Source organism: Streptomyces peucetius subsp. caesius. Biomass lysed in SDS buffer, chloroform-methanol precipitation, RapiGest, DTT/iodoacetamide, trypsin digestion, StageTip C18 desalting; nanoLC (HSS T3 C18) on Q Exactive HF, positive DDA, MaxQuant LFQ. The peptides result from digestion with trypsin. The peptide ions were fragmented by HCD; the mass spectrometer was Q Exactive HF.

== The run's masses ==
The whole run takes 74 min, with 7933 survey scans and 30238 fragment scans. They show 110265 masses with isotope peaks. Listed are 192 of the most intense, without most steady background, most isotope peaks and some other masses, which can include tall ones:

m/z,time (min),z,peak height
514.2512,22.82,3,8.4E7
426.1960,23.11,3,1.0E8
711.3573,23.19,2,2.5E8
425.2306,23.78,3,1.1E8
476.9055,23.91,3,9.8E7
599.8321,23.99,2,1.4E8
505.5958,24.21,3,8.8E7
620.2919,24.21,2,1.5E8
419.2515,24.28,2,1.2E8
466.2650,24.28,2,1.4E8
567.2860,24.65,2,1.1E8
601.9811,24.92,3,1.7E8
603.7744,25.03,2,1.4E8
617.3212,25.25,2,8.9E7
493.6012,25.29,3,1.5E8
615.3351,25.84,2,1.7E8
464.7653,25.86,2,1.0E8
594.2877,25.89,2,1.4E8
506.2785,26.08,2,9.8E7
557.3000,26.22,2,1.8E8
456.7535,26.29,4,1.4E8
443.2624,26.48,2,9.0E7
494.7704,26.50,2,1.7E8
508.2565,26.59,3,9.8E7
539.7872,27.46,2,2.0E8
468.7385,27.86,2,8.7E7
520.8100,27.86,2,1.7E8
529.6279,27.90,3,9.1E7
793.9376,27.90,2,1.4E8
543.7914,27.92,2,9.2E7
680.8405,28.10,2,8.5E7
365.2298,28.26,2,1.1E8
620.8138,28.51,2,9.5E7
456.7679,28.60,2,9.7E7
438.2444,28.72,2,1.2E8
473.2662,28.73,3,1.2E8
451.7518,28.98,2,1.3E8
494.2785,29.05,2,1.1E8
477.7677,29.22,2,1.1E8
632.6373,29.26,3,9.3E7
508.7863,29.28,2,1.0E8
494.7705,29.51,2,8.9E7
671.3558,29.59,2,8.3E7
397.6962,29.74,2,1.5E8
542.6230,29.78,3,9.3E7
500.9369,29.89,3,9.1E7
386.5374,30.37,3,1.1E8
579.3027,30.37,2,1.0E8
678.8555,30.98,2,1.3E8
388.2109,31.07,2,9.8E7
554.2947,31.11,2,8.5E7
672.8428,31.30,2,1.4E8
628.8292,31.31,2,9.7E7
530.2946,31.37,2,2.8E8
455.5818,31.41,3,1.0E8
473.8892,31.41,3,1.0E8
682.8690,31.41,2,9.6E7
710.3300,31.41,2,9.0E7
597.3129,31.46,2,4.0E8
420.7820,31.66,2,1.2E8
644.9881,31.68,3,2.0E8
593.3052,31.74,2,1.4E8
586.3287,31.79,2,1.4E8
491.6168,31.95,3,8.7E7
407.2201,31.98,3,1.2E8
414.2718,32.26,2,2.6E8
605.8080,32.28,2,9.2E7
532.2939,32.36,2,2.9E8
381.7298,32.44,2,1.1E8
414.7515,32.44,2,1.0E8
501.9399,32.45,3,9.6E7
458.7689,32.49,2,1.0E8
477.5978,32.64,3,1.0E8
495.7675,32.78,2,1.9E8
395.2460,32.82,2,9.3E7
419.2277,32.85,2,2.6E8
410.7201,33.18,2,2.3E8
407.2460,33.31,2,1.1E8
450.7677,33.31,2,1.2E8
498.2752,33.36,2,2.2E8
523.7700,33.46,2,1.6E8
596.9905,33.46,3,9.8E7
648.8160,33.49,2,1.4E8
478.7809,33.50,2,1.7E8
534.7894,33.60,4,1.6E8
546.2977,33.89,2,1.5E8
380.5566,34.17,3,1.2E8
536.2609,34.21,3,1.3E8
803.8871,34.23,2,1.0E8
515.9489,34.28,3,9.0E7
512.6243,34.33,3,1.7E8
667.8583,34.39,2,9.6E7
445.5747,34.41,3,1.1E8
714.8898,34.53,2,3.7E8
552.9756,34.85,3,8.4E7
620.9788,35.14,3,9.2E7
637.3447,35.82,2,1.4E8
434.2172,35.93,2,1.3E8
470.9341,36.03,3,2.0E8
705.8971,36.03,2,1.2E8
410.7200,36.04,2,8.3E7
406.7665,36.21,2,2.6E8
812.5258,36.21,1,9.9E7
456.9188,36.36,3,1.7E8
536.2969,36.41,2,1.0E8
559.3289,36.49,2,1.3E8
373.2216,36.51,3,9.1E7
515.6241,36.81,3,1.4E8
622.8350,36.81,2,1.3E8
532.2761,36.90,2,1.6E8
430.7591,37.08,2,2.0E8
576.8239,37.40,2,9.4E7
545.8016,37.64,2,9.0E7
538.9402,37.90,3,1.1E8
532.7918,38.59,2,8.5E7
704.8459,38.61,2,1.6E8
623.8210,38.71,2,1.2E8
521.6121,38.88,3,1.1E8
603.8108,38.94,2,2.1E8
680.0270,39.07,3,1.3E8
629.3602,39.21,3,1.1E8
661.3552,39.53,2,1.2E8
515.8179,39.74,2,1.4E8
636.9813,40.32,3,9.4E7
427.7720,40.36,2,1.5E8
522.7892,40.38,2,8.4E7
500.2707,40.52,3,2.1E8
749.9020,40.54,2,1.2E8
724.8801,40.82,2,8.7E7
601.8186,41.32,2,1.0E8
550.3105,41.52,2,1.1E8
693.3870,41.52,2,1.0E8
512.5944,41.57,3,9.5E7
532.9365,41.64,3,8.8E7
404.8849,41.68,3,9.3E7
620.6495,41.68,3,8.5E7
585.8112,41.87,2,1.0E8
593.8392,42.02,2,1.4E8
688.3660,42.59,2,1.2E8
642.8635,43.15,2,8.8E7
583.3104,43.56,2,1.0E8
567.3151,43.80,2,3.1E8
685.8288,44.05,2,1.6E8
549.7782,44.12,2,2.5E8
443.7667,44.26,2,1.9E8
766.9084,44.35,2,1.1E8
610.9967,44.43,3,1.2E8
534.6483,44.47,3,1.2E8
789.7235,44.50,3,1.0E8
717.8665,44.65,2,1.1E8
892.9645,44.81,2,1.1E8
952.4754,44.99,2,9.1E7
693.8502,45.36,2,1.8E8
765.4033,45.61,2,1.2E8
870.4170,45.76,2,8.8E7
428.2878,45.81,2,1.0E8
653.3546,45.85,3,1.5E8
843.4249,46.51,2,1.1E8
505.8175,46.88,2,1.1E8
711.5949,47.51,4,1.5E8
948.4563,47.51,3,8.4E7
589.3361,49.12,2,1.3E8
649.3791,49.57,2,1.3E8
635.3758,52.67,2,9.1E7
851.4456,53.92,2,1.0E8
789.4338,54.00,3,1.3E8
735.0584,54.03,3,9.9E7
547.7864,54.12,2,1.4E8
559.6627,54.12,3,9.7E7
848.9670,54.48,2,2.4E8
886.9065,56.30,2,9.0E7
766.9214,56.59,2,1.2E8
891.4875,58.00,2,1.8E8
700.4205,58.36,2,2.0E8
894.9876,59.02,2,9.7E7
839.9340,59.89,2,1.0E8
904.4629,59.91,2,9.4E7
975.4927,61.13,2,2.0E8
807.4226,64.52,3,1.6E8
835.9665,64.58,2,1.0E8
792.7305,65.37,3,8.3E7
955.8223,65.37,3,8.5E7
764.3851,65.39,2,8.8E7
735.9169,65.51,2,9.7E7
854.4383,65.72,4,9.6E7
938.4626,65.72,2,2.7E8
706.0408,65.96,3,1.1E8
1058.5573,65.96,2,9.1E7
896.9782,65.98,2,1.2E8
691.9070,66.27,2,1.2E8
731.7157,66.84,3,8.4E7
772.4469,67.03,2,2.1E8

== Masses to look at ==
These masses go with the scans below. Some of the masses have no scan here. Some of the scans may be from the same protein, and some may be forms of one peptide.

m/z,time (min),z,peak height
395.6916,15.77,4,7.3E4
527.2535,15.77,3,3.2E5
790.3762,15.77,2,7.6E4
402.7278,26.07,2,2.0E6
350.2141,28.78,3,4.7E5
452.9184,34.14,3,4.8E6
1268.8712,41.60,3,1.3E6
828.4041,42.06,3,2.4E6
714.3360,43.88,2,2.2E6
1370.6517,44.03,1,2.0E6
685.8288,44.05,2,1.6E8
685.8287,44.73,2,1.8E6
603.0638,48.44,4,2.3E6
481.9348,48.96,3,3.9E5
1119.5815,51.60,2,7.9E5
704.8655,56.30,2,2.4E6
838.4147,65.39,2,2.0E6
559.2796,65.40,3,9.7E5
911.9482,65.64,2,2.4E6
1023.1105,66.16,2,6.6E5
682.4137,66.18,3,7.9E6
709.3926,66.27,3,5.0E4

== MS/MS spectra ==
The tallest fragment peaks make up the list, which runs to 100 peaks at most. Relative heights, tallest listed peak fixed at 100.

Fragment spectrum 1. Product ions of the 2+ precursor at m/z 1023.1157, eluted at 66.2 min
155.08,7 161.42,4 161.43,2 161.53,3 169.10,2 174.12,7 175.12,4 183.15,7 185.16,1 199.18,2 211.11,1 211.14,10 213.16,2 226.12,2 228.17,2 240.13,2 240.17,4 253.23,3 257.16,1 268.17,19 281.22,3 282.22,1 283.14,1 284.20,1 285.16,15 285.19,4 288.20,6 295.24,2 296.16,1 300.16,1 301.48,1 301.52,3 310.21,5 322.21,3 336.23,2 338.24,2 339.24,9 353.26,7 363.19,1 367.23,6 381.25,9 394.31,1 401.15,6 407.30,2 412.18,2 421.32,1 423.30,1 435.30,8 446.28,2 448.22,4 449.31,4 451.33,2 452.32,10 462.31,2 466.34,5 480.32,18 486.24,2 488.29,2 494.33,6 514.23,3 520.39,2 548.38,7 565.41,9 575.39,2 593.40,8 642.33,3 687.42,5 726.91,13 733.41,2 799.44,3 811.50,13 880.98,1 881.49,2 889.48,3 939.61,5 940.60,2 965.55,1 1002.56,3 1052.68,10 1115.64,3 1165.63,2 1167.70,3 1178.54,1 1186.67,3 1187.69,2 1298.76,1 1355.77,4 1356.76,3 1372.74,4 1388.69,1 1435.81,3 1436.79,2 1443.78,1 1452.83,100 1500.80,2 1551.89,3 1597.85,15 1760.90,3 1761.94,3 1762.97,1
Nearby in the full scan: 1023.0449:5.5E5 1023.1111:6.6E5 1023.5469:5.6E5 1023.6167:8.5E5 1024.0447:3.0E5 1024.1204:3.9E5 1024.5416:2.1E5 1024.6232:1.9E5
Suggested sequence: LLGPLVPGMDIKPLIAELR
Probability: 0.99
Fragment matches: 175.12 -> y1, 199.18 -> a2, 268.17 -> int(LGP), 284.20 -> b3, 288.20 -> y2, 310.21 -> int(PLV), 339.24 -> int(IKP), 353.26 -> a4, 367.23 -> int(GPLV), 381.25 -> b4, 401.15 -> int(PGMD), 452.32 -> int(IKPL), 466.34 -> a5, 488.29 -> y4, 494.33 -> b5, 514.23 -> int(PGMDI), 565.41 -> a6, 575.39 -> b6-H2O, 593.40 -> b6, 642.33 -> int(PGMDIK), 726.91 -> y13(2+), 811.50 -> y7, 1052.68 -> y9, 1167.70 -> y10, 1298.76 -> y11, 1355.77 -> y12, 1435.81 -> y13-NH3, 1452.83 -> y13, 1551.89 -> y14

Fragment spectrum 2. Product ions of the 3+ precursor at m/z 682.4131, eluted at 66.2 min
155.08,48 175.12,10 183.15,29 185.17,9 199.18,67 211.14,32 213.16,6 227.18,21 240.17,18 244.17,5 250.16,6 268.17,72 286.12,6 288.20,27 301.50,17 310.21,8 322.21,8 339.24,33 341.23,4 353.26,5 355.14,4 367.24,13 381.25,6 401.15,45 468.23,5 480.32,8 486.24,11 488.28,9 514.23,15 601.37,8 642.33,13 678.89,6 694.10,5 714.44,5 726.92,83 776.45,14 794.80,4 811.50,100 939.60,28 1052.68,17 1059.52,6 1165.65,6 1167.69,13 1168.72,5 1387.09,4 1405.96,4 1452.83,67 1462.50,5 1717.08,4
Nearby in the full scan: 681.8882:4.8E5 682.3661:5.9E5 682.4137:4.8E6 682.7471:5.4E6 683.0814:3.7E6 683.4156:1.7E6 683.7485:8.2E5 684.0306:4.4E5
The same neutral mass as scan 1, at another charge and at about the same time. The peaks in common include that scan's b4, y1, y2, y4, y7, y9, y13 and y13(2+).
Suggested sequence: LLGPLVPGMDIKPLIAELR
Probability: 0.99
Fragment matches: 155.08 -> int(GP), 175.12 -> y1, 183.15 -> int(PL-CO), 185.17 -> int(LV-CO), 199.18 -> a2, 211.14 -> int(PL), 213.16 -> int(LV), 227.18 -> b2, 268.17 -> int(LGP), 286.12 -> int(PGM), 288.20 -> y2, 310.21 -> int(PLV), 339.24 -> int(IKP), 367.24 -> int(GPLV), 381.25 -> b4, 401.15 -> int(PGMD), 488.28 -> y4, 514.23 -> int(PGMDI), 601.37 -> y5, 642.33 -> int(PGMDIK), 714.44 -> y6, 726.92 -> y13(2+), 776.45 -> y14(2+), 811.50 -> y7, 939.60 -> y8, 1052.68 -> y9, 1452.83 -> y13

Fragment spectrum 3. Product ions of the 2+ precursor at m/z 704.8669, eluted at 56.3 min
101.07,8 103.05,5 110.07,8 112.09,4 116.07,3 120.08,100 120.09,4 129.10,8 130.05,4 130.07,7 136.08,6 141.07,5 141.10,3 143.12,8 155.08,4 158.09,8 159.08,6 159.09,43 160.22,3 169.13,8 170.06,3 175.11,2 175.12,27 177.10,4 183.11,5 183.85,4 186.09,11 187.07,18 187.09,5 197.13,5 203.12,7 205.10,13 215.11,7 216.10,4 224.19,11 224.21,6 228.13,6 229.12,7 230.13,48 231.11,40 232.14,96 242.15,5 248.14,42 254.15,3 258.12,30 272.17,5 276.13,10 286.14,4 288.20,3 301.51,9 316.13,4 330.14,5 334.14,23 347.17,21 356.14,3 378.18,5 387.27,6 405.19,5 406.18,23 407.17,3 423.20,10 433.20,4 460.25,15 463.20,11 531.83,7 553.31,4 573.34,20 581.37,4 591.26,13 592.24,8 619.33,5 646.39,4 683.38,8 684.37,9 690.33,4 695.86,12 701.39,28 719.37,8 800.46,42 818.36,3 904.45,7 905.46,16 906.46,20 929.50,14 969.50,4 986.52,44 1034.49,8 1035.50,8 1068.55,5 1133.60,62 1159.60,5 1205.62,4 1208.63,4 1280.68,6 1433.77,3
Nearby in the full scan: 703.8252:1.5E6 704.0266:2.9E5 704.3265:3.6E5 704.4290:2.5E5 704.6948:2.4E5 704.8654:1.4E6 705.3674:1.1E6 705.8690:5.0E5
Suggested sequence: no confident match

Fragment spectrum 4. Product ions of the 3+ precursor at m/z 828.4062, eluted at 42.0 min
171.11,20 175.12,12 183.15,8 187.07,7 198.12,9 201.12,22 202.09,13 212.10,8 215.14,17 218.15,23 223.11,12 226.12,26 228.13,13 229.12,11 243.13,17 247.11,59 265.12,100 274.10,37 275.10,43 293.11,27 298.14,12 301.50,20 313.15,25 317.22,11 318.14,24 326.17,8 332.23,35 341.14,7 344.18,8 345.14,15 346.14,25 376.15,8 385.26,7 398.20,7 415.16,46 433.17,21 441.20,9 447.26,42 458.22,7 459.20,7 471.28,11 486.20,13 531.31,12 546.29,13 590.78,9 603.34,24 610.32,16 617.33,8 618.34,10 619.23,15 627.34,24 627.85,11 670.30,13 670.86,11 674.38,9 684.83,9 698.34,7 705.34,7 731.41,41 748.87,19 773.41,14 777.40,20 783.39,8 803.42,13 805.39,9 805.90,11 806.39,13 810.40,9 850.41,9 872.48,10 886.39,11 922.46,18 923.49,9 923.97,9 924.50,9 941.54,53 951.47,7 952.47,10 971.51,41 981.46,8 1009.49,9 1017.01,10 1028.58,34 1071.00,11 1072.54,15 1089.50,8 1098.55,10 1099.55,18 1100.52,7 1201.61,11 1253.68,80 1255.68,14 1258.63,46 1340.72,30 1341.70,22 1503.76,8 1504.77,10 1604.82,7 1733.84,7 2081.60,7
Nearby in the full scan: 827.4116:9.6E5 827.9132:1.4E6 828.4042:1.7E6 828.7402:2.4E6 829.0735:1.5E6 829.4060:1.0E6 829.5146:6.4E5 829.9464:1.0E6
Suggested sequence: EYASADIETYSPQSPLGAGVN[+0.9840]GKK
Probability: 0.99
Fragment matches: 228.13 -> int(AGV), 265.12 -> a2, 274.10 -> int(SAD), 275.10 -> b2-H2O, 293.11 -> b2, 326.17 -> int(IET-H2O), 332.23 -> y3, 344.18 -> int(IET), 345.14 -> int(ASAD), 346.14 -> b3-H2O, 433.17 -> b4-H2O, 447.26 -> y4, 459.20 -> int(DIET), 471.28 -> y10(2+), 603.34 -> y6, 618.34 -> y13-H2O(2+), 619.23 -> b6-H2O, 627.34 -> y13(2+), 670.86 -> y14(2+), 674.38 -> y7, 731.41 -> y8, 923.97 -> y18(2+), 924.50 -> y10-NH3, 941.54 -> y10, 1017.01 -> y20(2+), 1028.58 -> y11, 1253.68 -> y13, 1340.72 -> y14, 1503.76 -> y15, 1504.77 -> y15+i, 1604.82 -> y16, 1733.84 -> y17

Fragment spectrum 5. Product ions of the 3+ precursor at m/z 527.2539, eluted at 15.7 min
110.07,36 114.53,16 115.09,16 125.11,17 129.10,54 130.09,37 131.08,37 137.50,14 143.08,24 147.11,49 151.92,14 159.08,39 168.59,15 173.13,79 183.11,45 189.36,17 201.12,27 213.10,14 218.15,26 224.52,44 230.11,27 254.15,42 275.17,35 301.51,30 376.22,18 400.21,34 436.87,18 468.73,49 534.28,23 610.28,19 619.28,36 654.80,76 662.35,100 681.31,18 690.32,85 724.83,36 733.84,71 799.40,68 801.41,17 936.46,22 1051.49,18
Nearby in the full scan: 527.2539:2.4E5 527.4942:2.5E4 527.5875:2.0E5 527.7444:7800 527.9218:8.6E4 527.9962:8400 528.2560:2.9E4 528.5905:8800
Suggested sequence: LSAAADDHHGASATGAK
Probability: 0.99
Fragment matches: 110.07 -> imm. H, 115.09 -> int(AA-CO), 129.10 -> y1-H2O, 130.09 -> y1-NH3, 131.08 -> int(SA-CO), 143.08 -> int(AA), 147.11 -> y1, 159.08 -> int(SA), 173.13 -> a2, 183.11 -> b2-H2O, 201.12 -> b2, 218.15 -> y2, 230.11 -> int(SAA), 254.15 -> b3-H2O, 275.17 -> y3, 376.22 -> y4, 400.21 -> y9(2+), 436.87 -> y14(3+), 468.73 -> y10(2+), 534.28 -> y6, 610.28 -> y13-H2O(2+), 619.28 -> y13(2+), 654.80 -> y14(2+), 662.35 -> y8, 681.31 -> y15-H2O(2+), 690.32 -> y15(2+), 724.83 -> y16-H2O(2+), 733.84 -> y16(2+), 799.40 -> y9, 936.46 -> y10, 1051.49 -> y11

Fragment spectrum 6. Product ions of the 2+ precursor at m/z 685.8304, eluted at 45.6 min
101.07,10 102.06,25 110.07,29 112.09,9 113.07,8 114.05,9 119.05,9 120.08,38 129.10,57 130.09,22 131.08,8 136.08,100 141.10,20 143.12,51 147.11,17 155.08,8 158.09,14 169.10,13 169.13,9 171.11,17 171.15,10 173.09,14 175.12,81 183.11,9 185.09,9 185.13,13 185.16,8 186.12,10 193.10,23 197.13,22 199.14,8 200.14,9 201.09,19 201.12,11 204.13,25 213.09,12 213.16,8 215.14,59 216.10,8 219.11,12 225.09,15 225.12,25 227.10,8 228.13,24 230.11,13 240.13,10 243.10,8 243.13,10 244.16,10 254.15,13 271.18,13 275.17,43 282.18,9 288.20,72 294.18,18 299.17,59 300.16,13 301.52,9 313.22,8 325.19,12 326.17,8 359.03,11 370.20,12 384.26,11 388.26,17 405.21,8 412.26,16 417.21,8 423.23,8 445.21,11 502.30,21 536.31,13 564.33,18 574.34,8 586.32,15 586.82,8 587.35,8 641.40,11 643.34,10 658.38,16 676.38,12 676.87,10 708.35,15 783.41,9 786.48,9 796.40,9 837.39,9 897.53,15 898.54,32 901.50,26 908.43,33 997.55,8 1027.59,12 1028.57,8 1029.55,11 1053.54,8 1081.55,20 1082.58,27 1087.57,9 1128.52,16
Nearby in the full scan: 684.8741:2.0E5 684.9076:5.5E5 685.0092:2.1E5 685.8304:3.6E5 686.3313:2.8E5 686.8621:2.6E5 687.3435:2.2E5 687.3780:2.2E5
Suggested sequence: ELGYAEGDIEFK
Probability: 0.99
Fragment matches: 102.06 -> a1, 120.08 -> imm. F, 129.10 -> y1-H2O, 130.09 -> y1-NH3, 136.08 -> imm. Y, 147.11 -> y1, 215.14 -> a2, 225.12 -> b2-H2O, 243.13 -> b2, 294.18 -> y2, 300.16 -> b3, 405.21 -> y3-H2O, 423.23 -> y3, 445.21 -> b4-H2O, 536.31 -> y4, 708.35 -> y6, 837.39 -> y7, 908.43 -> y8, 1128.52 -> y10

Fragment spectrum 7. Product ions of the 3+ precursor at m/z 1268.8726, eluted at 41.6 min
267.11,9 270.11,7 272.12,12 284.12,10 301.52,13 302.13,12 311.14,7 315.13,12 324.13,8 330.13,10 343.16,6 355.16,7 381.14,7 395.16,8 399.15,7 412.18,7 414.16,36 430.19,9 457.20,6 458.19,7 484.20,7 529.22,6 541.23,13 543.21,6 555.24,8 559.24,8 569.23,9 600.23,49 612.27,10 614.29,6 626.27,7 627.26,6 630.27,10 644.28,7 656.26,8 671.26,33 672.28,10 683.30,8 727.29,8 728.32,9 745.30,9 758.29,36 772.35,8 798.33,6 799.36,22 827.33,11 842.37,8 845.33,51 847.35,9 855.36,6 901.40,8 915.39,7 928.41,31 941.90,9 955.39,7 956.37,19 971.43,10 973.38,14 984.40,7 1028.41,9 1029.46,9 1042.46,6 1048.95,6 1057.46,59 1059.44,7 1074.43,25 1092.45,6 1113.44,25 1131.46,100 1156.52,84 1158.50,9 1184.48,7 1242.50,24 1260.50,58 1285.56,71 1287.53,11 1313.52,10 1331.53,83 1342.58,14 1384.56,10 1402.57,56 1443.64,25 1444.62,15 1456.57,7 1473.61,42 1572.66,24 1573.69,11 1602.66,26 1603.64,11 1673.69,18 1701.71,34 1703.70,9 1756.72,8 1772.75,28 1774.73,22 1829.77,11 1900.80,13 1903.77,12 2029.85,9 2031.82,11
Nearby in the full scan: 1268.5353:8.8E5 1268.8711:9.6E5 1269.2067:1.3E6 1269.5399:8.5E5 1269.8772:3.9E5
Suggested sequence: NAEAGREAEEVEGTEEAGAETAEAAAEGTQSSAGEHEE as its M+1 isotope
Probability: 0.99
Fragment matches: 267.11 -> int(EH), 272.12 -> int(AEA), 284.12 -> int(AET-H2O), 302.13 -> int(AET), 315.13 -> b3, 324.13 -> int(GEH), 330.13 -> int(EAE), 343.16 -> int(AEAA), 414.16 -> y3, 529.22 -> b10(2+), 543.21 -> y4, 600.23 -> y5, 671.26 -> y6, 728.32 -> b7, 758.29 -> y7, 799.36 -> b8, 827.33 -> y8-H2O, 842.37 -> b16-H2O(2+), 845.33 -> y8, 915.39 -> b18(2+), 928.41 -> b9, 941.90 -> b19-H2O(2+), 956.37 -> y9-NH3, 973.38 -> y9, 1029.46 -> a10, 1057.46 -> b10, 1074.43 -> y10, 1092.45 -> b22-H2O(2+), 1113.44 -> y11-H2O, 1131.46 -> y11, 1156.52 -> b11, 1242.50 -> y12-H2O, 1260.50 -> y12, 1285.56 -> b12, 1313.52 -> y13-H2O, 1331.53 -> y13, 1342.58 -> b13, 1384.56 -> y14-H2O, 1402.57 -> y14, 1443.64 -> b14, 1456.57 -> y15-NH3, 1473.61 -> y15, 1572.66 -> b15, 1602.66 -> y16, 1673.69 -> y17, 1701.71 -> b16, 1756.72 -> y18-H2O, 1772.75 -> b17, 1774.73 -> y18, 1829.77 -> b18, 1900.80 -> b19, 1903.77 -> y19, 2029.85 -> b20, 2031.82 -> y21

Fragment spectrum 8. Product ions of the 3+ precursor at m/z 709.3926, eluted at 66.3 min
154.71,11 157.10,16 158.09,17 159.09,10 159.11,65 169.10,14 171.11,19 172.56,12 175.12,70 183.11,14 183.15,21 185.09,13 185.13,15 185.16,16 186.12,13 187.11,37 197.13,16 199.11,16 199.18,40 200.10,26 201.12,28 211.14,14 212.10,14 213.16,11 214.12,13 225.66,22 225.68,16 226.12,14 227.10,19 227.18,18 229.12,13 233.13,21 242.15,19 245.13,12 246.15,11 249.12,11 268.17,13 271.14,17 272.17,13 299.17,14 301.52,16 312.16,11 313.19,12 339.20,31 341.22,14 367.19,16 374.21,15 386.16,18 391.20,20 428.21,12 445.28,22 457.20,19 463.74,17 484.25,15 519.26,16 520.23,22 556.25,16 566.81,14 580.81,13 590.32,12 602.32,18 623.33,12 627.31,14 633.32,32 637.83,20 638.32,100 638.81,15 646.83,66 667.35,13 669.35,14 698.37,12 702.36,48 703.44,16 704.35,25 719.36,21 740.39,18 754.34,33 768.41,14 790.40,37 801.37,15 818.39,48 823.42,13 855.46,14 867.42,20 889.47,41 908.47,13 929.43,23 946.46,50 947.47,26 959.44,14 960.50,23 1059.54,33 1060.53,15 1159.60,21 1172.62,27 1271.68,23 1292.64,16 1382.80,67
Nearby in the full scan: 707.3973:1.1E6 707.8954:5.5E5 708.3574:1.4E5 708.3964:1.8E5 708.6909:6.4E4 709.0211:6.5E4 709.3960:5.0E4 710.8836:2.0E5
Suggested sequence: SVIDQAAAVVILQNALESER
Probability: 0.90
Protein: Putative pre-16S rRNA nuclease (ruvX, A0ABY6IHC7)
Fragment matches: 158.09 -> y1-NH3, 159.11 -> a2, 169.10 -> b2-H2O, 175.12 -> y1, 187.11 -> b2, 214.12 -> int(AAA), 242.15 -> int(AAV), 271.14 -> int(QAA), 299.17 -> int(NAL), 313.19 -> int(AAAV), 341.22 -> int(AAVV), 386.16 -> int(DQAA), 391.20 -> y3, 428.21 -> int(IDQA), 520.23 -> y4, 633.32 -> y5, 667.35 -> b7-H2O, 704.35 -> y6, 801.37 -> y7-NH3, 818.39 -> y7, 855.46 -> b9, 929.43 -> y8-NH3, 946.46 -> y8, 1059.54 -> y9, 1172.62 -> y10, 1271.68 -> y11

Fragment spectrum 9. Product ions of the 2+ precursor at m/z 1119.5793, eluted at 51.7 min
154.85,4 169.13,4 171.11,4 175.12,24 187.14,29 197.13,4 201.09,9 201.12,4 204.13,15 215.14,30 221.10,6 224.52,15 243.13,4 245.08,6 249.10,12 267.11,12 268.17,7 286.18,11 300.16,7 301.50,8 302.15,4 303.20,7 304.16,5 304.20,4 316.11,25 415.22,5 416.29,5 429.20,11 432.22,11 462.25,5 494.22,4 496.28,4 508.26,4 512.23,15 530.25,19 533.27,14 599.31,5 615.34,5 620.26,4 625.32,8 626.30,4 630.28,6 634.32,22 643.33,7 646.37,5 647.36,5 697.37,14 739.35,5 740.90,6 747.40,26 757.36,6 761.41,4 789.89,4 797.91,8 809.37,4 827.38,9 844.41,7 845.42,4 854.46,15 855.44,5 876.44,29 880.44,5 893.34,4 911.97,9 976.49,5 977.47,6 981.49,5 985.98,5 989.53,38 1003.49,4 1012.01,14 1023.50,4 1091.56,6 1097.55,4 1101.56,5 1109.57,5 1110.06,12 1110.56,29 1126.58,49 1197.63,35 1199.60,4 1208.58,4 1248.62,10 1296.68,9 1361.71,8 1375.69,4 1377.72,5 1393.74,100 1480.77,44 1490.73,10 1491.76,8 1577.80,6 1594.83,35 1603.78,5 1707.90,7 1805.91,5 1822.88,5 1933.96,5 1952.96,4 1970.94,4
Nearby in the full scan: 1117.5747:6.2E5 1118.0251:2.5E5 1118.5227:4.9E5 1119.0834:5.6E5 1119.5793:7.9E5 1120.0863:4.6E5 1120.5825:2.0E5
Suggested sequence: TLAEDLNSPVAHLELTTGAER as its M+1 isotope
Probability: 0.99
Fragment matches: 171.11 -> int(VA), 175.12 -> y1, 187.14 -> a2, 197.13 -> b2-H2O, 201.09 -> int(AE), 215.14 -> b2, 243.13 -> int(LE), 245.08 -> int(ED), 268.17 -> b3-H2O, 286.18 -> b3, 304.16 -> y2, 316.11 -> int(AED), 415.22 -> b4, 429.20 -> int(LAED), 432.22 -> y4, 512.23 -> b5-H2O, 530.25 -> b5, 533.27 -> y5, 599.31 -> y11(2+), 615.34 -> a6, 625.32 -> b6-H2O, 634.32 -> y6, 643.33 -> b6, 697.37 -> y13(2+), 739.35 -> b7-H2O, 740.90 -> y14(2+), 747.40 -> y7, 797.91 -> y15(2+), 827.38 -> b8-NH3, 844.41 -> b8, 854.46 -> y16(2+), 876.44 -> y8, 911.97 -> y17(2+), 976.49 -> y18(2+), 989.53 -> y9, 1003.49 -> y19-NH3(2+), 1012.01 -> y19(2+), 1023.50 -> b10-NH3, 1109.57 -> y10-NH3, 1110.06 -> p-H2O(2+), 1110.56 -> p-NH3(2+), 1126.58 -> y10, 1197.63 -> y11, 1248.62 -> b12, 1296.68 -> y12, 1361.71 -> b13, 1393.74 -> y13, 1480.77 -> y14, 1490.73 -> b14, 1577.80 -> y15-NH3, 1594.83 -> y15, 1707.90 -> y16, 1805.91 -> b17, 1933.96 -> b19

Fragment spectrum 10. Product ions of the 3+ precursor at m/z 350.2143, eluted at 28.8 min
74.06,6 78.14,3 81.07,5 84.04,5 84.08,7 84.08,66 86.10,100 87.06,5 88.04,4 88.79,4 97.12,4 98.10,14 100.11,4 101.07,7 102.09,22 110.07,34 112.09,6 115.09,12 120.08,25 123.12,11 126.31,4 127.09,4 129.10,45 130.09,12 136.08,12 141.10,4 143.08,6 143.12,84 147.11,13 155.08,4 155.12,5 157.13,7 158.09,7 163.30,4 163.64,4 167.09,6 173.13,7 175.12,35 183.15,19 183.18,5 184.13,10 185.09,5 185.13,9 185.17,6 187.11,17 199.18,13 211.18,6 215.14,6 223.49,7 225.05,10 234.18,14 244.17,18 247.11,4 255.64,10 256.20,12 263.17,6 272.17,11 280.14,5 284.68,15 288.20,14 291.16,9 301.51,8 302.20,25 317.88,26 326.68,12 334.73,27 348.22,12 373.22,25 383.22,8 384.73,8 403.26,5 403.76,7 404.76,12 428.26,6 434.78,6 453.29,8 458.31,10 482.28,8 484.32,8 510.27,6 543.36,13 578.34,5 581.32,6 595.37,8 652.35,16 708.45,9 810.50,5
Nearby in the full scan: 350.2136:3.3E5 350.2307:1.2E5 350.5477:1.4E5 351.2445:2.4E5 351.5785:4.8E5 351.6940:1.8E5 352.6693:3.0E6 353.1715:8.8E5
Suggested sequence: KDPLLH[+57.0215]LR
Probability: 0.75
Fragment matches: 84.08 -> imm. K-NH3, 86.10 -> imm. L/I, 88.04 -> imm. D, 110.07 -> imm. H, 112.09 -> imm. R-NH3, 158.09 -> y1-NH3, 175.12 -> y1, 288.20 -> y2, 403.26 -> y6(2+), 482.28 -> y3, 578.34 -> y4-NH3, 595.37 -> y4, 708.45 -> y5

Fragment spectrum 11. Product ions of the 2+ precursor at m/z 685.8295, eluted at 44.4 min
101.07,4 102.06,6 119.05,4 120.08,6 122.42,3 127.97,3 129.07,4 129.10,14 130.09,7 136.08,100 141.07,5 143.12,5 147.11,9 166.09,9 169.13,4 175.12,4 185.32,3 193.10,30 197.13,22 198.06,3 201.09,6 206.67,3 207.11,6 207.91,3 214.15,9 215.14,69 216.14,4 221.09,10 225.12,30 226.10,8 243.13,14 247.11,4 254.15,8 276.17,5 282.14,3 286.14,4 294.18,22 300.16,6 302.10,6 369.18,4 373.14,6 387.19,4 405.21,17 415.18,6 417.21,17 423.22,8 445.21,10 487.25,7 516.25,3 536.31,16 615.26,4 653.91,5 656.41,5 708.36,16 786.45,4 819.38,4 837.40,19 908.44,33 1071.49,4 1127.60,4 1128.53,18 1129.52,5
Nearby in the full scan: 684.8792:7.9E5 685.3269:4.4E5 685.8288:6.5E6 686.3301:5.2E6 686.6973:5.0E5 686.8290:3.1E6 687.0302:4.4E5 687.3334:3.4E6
The same precursor as scan 6. Shared peaks include that scan's y1, y2, y3, y4, y6, y7, y8 and y10.
Suggested sequence: ELGYAEGDIEFK
Probability: 0.99
Fragment matches: 102.06 -> a1, 120.08 -> imm. F, 129.10 -> y1-H2O, 130.09 -> y1-NH3, 136.08 -> imm. Y, 147.11 -> y1, 193.10 -> int(GY-CO), 201.09 -> int(AE), 215.14 -> a2, 216.14 -> a2+i, 221.09 -> int(GY), 225.12 -> b2-H2O, 243.13 -> b2, 276.17 -> y2-H2O, 282.14 -> b3-H2O, 286.14 -> int(GDI), 294.18 -> y2, 300.16 -> b3, 302.10 -> int(EGD), 373.14 -> int(AEGD), 405.21 -> y3-H2O, 415.18 -> int(EGDI), 423.22 -> y3, 445.21 -> b4-H2O, 516.25 -> b5-H2O, 536.31 -> y4, 708.36 -> y6, 819.38 -> y7-H2O, 837.40 -> y7, 908.44 -> y8, 1071.49 -> y9, 1128.53 -> y10

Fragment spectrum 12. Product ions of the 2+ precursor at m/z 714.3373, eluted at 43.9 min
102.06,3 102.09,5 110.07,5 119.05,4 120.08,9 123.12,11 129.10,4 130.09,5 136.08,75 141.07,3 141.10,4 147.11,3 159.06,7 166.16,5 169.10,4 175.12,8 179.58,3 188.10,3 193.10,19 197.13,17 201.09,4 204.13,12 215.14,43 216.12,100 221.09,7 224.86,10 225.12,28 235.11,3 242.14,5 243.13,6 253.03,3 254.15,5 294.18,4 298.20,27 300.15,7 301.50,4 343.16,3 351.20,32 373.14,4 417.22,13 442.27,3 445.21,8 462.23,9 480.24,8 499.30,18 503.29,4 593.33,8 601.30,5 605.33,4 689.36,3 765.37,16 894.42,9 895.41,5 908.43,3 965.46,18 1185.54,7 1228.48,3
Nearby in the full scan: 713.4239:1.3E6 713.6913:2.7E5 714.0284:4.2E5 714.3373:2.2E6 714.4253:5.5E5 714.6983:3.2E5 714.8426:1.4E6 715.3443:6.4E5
Against scan 6, this peptide measures about 57.01 Da heavier. Shared peaks include scan 6's b2, b3, y1 and y2. Shifted by that mass: scan 6's y3 to 480.24, y4 to 593.33, y6 to 765.37, y7 to 894.42, y8 to 965.46.
Suggested sequence: ELGYAEGDIE[+57.0215]FK
Probability: 0.55
Alternative assignments: ELGYAEGDIEFK[+57.0215] [0.10]
The fragments leave the site open.
Fragment matches for the leading candidate: 102.06 -> a1, 120.08 -> imm. F, 129.10 -> y1-H2O, 130.09 -> y1-NH3, 136.08 -> imm. Y, 147.11 -> y1, 193.10 -> int(GY-CO), 201.09 -> int(AE), 215.14 -> a2, 221.09 -> int(GY), 225.12 -> b2-H2O, 235.11 -> int(YA), 243.13 -> b2, 294.18 -> y2, 300.15 -> b3, 373.14 -> int(AEGD), 445.21 -> b4-H2O, 462.23 -> y3-H2O, 480.24 -> y3, 593.33 -> y4, 765.37 -> y6, 894.42 -> y7, 965.46 -> y8, 1185.54 -> y10

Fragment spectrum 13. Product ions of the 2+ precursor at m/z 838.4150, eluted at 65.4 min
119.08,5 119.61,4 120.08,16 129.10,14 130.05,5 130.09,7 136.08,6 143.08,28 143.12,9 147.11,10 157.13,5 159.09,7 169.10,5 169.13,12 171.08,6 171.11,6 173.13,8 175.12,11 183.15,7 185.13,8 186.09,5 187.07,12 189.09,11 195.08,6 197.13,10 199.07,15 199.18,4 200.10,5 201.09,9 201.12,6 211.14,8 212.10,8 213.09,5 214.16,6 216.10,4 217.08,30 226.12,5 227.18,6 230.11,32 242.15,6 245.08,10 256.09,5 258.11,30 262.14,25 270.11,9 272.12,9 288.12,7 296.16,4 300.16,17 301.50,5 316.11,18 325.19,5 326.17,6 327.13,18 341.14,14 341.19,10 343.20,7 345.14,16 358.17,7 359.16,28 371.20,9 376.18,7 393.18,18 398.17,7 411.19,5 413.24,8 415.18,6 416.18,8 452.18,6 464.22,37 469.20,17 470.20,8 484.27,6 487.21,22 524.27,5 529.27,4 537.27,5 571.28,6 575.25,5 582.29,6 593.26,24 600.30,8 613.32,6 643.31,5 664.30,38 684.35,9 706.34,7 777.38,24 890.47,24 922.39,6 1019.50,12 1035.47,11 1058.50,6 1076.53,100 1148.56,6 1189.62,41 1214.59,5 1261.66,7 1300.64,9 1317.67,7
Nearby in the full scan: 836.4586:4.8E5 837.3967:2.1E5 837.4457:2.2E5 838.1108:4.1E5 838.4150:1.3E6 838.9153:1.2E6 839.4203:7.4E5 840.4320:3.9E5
Suggested sequence: AADTQIGELIAEAMDK
Probability: 0.99
Fragment matches: 129.10 -> y1-H2O, 130.09 -> y1-NH3, 143.08 -> b2, 143.12 -> int(IG-CO), 147.11 -> y1, 157.13 -> int(IA-CO), 171.11 -> int(IG), 185.13 -> int(IA), 187.07 -> int(AD), 189.09 -> int(DT-CO), 199.07 -> int(DT-H2O), 199.18 -> int(LI-CO), 201.09 -> int(AE), 214.16 -> int(QI-CO), 217.08 -> int(DT), 227.18 -> int(LI), 230.11 -> a3, 242.15 -> int(QI), 258.11 -> b3, 262.14 -> y2, 270.11 -> int(ADT-H2O), 272.12 -> int(AEA), 288.12 -> int(ADT), 300.16 -> int(IGE), 325.19 -> int(TQI-H2O), 327.13 -> int(DTQ-H2O), 341.14 -> b4-H2O, 343.20 -> int(TQI), 345.14 -> int(DTQ), 359.16 -> b4, 393.18 -> y3, 413.24 -> int(IGEL), 416.18 -> int(ADTQ), 464.22 -> y4, 469.20 -> b5-H2O, 487.21 -> b5, 575.25 -> y5-H2O, 582.29 -> b6-H2O, 593.26 -> y5, 600.30 -> b6, 664.30 -> y6, 777.38 -> y7, 890.47 -> y8, 1019.50 -> y9, 1076.53 -> y10, 1189.62 -> y11, 1300.64 -> y12-NH3, 1317.67 -> y12

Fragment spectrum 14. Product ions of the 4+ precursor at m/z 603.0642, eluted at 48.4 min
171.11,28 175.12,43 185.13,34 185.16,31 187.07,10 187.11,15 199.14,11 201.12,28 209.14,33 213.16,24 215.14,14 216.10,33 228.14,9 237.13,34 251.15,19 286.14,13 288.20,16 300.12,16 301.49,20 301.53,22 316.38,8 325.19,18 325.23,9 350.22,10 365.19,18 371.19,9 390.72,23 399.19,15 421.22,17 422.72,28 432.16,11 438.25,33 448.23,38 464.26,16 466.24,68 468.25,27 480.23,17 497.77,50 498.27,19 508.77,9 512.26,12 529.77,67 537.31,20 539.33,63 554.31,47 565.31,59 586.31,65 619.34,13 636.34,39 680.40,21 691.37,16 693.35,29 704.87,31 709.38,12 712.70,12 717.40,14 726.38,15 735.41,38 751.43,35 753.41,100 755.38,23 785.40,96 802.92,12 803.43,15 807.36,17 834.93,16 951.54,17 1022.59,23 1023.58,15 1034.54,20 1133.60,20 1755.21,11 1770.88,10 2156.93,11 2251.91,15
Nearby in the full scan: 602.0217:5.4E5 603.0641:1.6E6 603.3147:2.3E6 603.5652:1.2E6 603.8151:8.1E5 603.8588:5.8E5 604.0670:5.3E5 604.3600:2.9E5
Suggested sequence: no peptide assigned

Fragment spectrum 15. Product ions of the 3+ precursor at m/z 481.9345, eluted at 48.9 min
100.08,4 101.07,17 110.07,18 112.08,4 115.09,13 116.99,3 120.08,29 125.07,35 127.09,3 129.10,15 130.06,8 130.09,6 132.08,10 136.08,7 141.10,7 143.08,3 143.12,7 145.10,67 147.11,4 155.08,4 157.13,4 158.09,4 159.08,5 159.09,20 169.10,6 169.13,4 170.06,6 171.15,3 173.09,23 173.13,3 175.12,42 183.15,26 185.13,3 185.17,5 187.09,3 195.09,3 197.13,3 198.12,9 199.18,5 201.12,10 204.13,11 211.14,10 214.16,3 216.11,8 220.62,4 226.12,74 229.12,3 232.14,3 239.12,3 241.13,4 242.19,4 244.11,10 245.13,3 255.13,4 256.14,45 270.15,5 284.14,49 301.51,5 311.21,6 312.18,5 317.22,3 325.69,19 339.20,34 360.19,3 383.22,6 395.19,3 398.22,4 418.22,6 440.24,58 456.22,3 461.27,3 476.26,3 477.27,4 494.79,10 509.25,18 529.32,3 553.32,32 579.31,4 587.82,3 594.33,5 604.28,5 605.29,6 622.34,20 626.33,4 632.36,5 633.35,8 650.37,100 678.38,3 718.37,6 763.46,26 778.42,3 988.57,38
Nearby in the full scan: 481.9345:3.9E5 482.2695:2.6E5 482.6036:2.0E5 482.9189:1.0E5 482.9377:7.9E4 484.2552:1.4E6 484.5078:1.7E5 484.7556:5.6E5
Suggested sequence: TAPWPQLPLGAHR
Probability: 0.99
Fragment matches: 101.07 -> imm. Q, 110.07 -> imm. H, 141.10 -> int(AP-CO), 145.10 -> a2, 155.08 -> b2-H2O, 158.09 -> y1-NH3, 159.09 -> imm. W, 169.10 -> int(AP), 173.09 -> b2, 175.12 -> y1, 183.15 -> int(LP-CO), 198.12 -> int(PQ-CO), 211.14 -> int(LP), 220.62 -> y4(2+), 226.12 -> int(PQ), 256.14 -> int(PW-CO), 270.15 -> b3, 284.14 -> int(PW), 312.18 -> y2, 325.69 -> y6(2+), 339.20 -> int(PQL), 383.22 -> y3, 440.24 -> y4, 456.22 -> b4, 476.26 -> p-NH3(3+), 494.79 -> y9(2+), 509.25 -> int(PWPQ), 553.32 -> y5, 579.31 -> y10-NH3(2+), 587.82 -> y10(2+), 622.34 -> int(PWPQL), 626.33 -> b12-H2O(2+), 633.35 -> y6-NH3, 650.37 -> y6, 763.46 -> y7, 988.57 -> y9

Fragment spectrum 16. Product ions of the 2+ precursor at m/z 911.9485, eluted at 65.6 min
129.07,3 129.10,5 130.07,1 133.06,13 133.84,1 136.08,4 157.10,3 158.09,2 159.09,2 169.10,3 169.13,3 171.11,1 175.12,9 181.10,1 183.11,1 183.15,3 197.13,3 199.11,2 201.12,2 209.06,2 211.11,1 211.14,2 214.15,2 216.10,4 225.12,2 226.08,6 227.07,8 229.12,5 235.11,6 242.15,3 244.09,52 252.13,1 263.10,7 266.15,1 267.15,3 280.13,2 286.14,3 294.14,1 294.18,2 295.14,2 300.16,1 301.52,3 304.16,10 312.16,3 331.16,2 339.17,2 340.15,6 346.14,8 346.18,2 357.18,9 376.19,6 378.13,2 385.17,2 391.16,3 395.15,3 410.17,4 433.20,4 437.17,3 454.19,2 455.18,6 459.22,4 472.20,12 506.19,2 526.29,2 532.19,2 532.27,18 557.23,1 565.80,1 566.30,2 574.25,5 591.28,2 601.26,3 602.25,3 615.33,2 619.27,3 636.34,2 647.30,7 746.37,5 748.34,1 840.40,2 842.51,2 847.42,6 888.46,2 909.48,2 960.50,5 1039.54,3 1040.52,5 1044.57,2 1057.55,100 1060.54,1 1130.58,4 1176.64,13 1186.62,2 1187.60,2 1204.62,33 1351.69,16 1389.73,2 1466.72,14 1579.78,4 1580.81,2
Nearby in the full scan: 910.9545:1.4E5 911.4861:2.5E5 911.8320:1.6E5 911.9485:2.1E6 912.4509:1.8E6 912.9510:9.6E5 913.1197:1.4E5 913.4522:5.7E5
Suggested sequence: ENLDFFPLTVDVEER
Probability: 0.50
Alternative assignments: DQLDFFPLTVDVEER [0.50]
Another sequence also explains some of the peaks.
Fragment matches for the leading candidate: 158.09 -> y1-NH3, 175.12 -> y1, 183.11 -> int(TV-H2O), 183.15 -> int(PL-CO), 201.12 -> int(TV), 211.14 -> int(PL), 216.10 -> a2, 226.08 -> b2-H2O, 227.07 -> b2-NH3, 229.12 -> int(LD), 235.11 -> int(DF-CO), 244.09 -> b2, 263.10 -> int(DF), 267.15 -> int(FF-CO), 295.14 -> int(FF), 304.16 -> y2, 339.17 -> b3-H2O, 340.15 -> b3-NH3, 357.18 -> b3, 376.19 -> int(LDF), 410.17 -> int(DFF), 433.20 -> y3, 454.19 -> b4-H2O, 455.18 -> b4-NH3, 472.20 -> b4, 526.29 -> int(PLTVD), 532.27 -> y4, 591.28 -> a5, 601.26 -> b5-H2O, 602.25 -> b5-NH3, 619.27 -> b5, 647.30 -> y5, 746.37 -> y6, 748.34 -> b6-H2O, 847.42 -> y7, 960.50 -> y8, 1039.54 -> y9-H2O, 1040.52 -> y9-NH3, 1057.55 -> y9, 1186.62 -> y10-H2O, 1187.60 -> y10-NH3, 1204.62 -> y10, 1351.69 -> y11, 1466.72 -> y12

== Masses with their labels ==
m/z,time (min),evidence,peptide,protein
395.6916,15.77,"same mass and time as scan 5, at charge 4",LSAAADDHHGASATGAK,-
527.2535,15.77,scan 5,LSAAADDHHGASATGAK,-
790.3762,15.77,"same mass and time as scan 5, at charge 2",LSAAADDHHGASATGAK,-
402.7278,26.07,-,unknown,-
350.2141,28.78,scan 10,KDPLLH[+57.0215]LR (uncertain),-
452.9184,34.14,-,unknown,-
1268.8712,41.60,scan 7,NAEAGREAEEVEGTEEAGAETAEAAAEGTQSSAGEHEE as its M+1 isotope,-
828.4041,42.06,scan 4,EYASADIETYSPQSPLGAGVN[+0.9840]GKK,-
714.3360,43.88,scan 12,ELGYAEGDIE[+57.0215]FK (uncertain),-
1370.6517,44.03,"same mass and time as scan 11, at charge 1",ELGYAEGDIEFK,-
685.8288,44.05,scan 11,ELGYAEGDIEFK,-
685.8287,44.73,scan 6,ELGYAEGDIEFK,-
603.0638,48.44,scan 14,unknown,-
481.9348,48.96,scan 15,TAPWPQLPLGAHR,-
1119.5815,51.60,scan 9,TLAEDLNSPVAHLELTTGAER as its M+1 isotope,-
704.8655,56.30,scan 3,unknown,-
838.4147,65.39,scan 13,AADTQIGELIAEAMDK,-
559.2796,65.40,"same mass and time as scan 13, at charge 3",AADTQIGELIAEAMDK,-
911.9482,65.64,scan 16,ENLDFFPLTVDVEER (uncertain),-
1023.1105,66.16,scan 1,LLGPLVPGMDIKPLIAELR,-
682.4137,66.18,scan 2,LLGPLVPGMDIKPLIAELR,-
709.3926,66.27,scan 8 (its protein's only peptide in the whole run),SVIDQAAAVVILQNALESER,ruvX (rests on one peptide)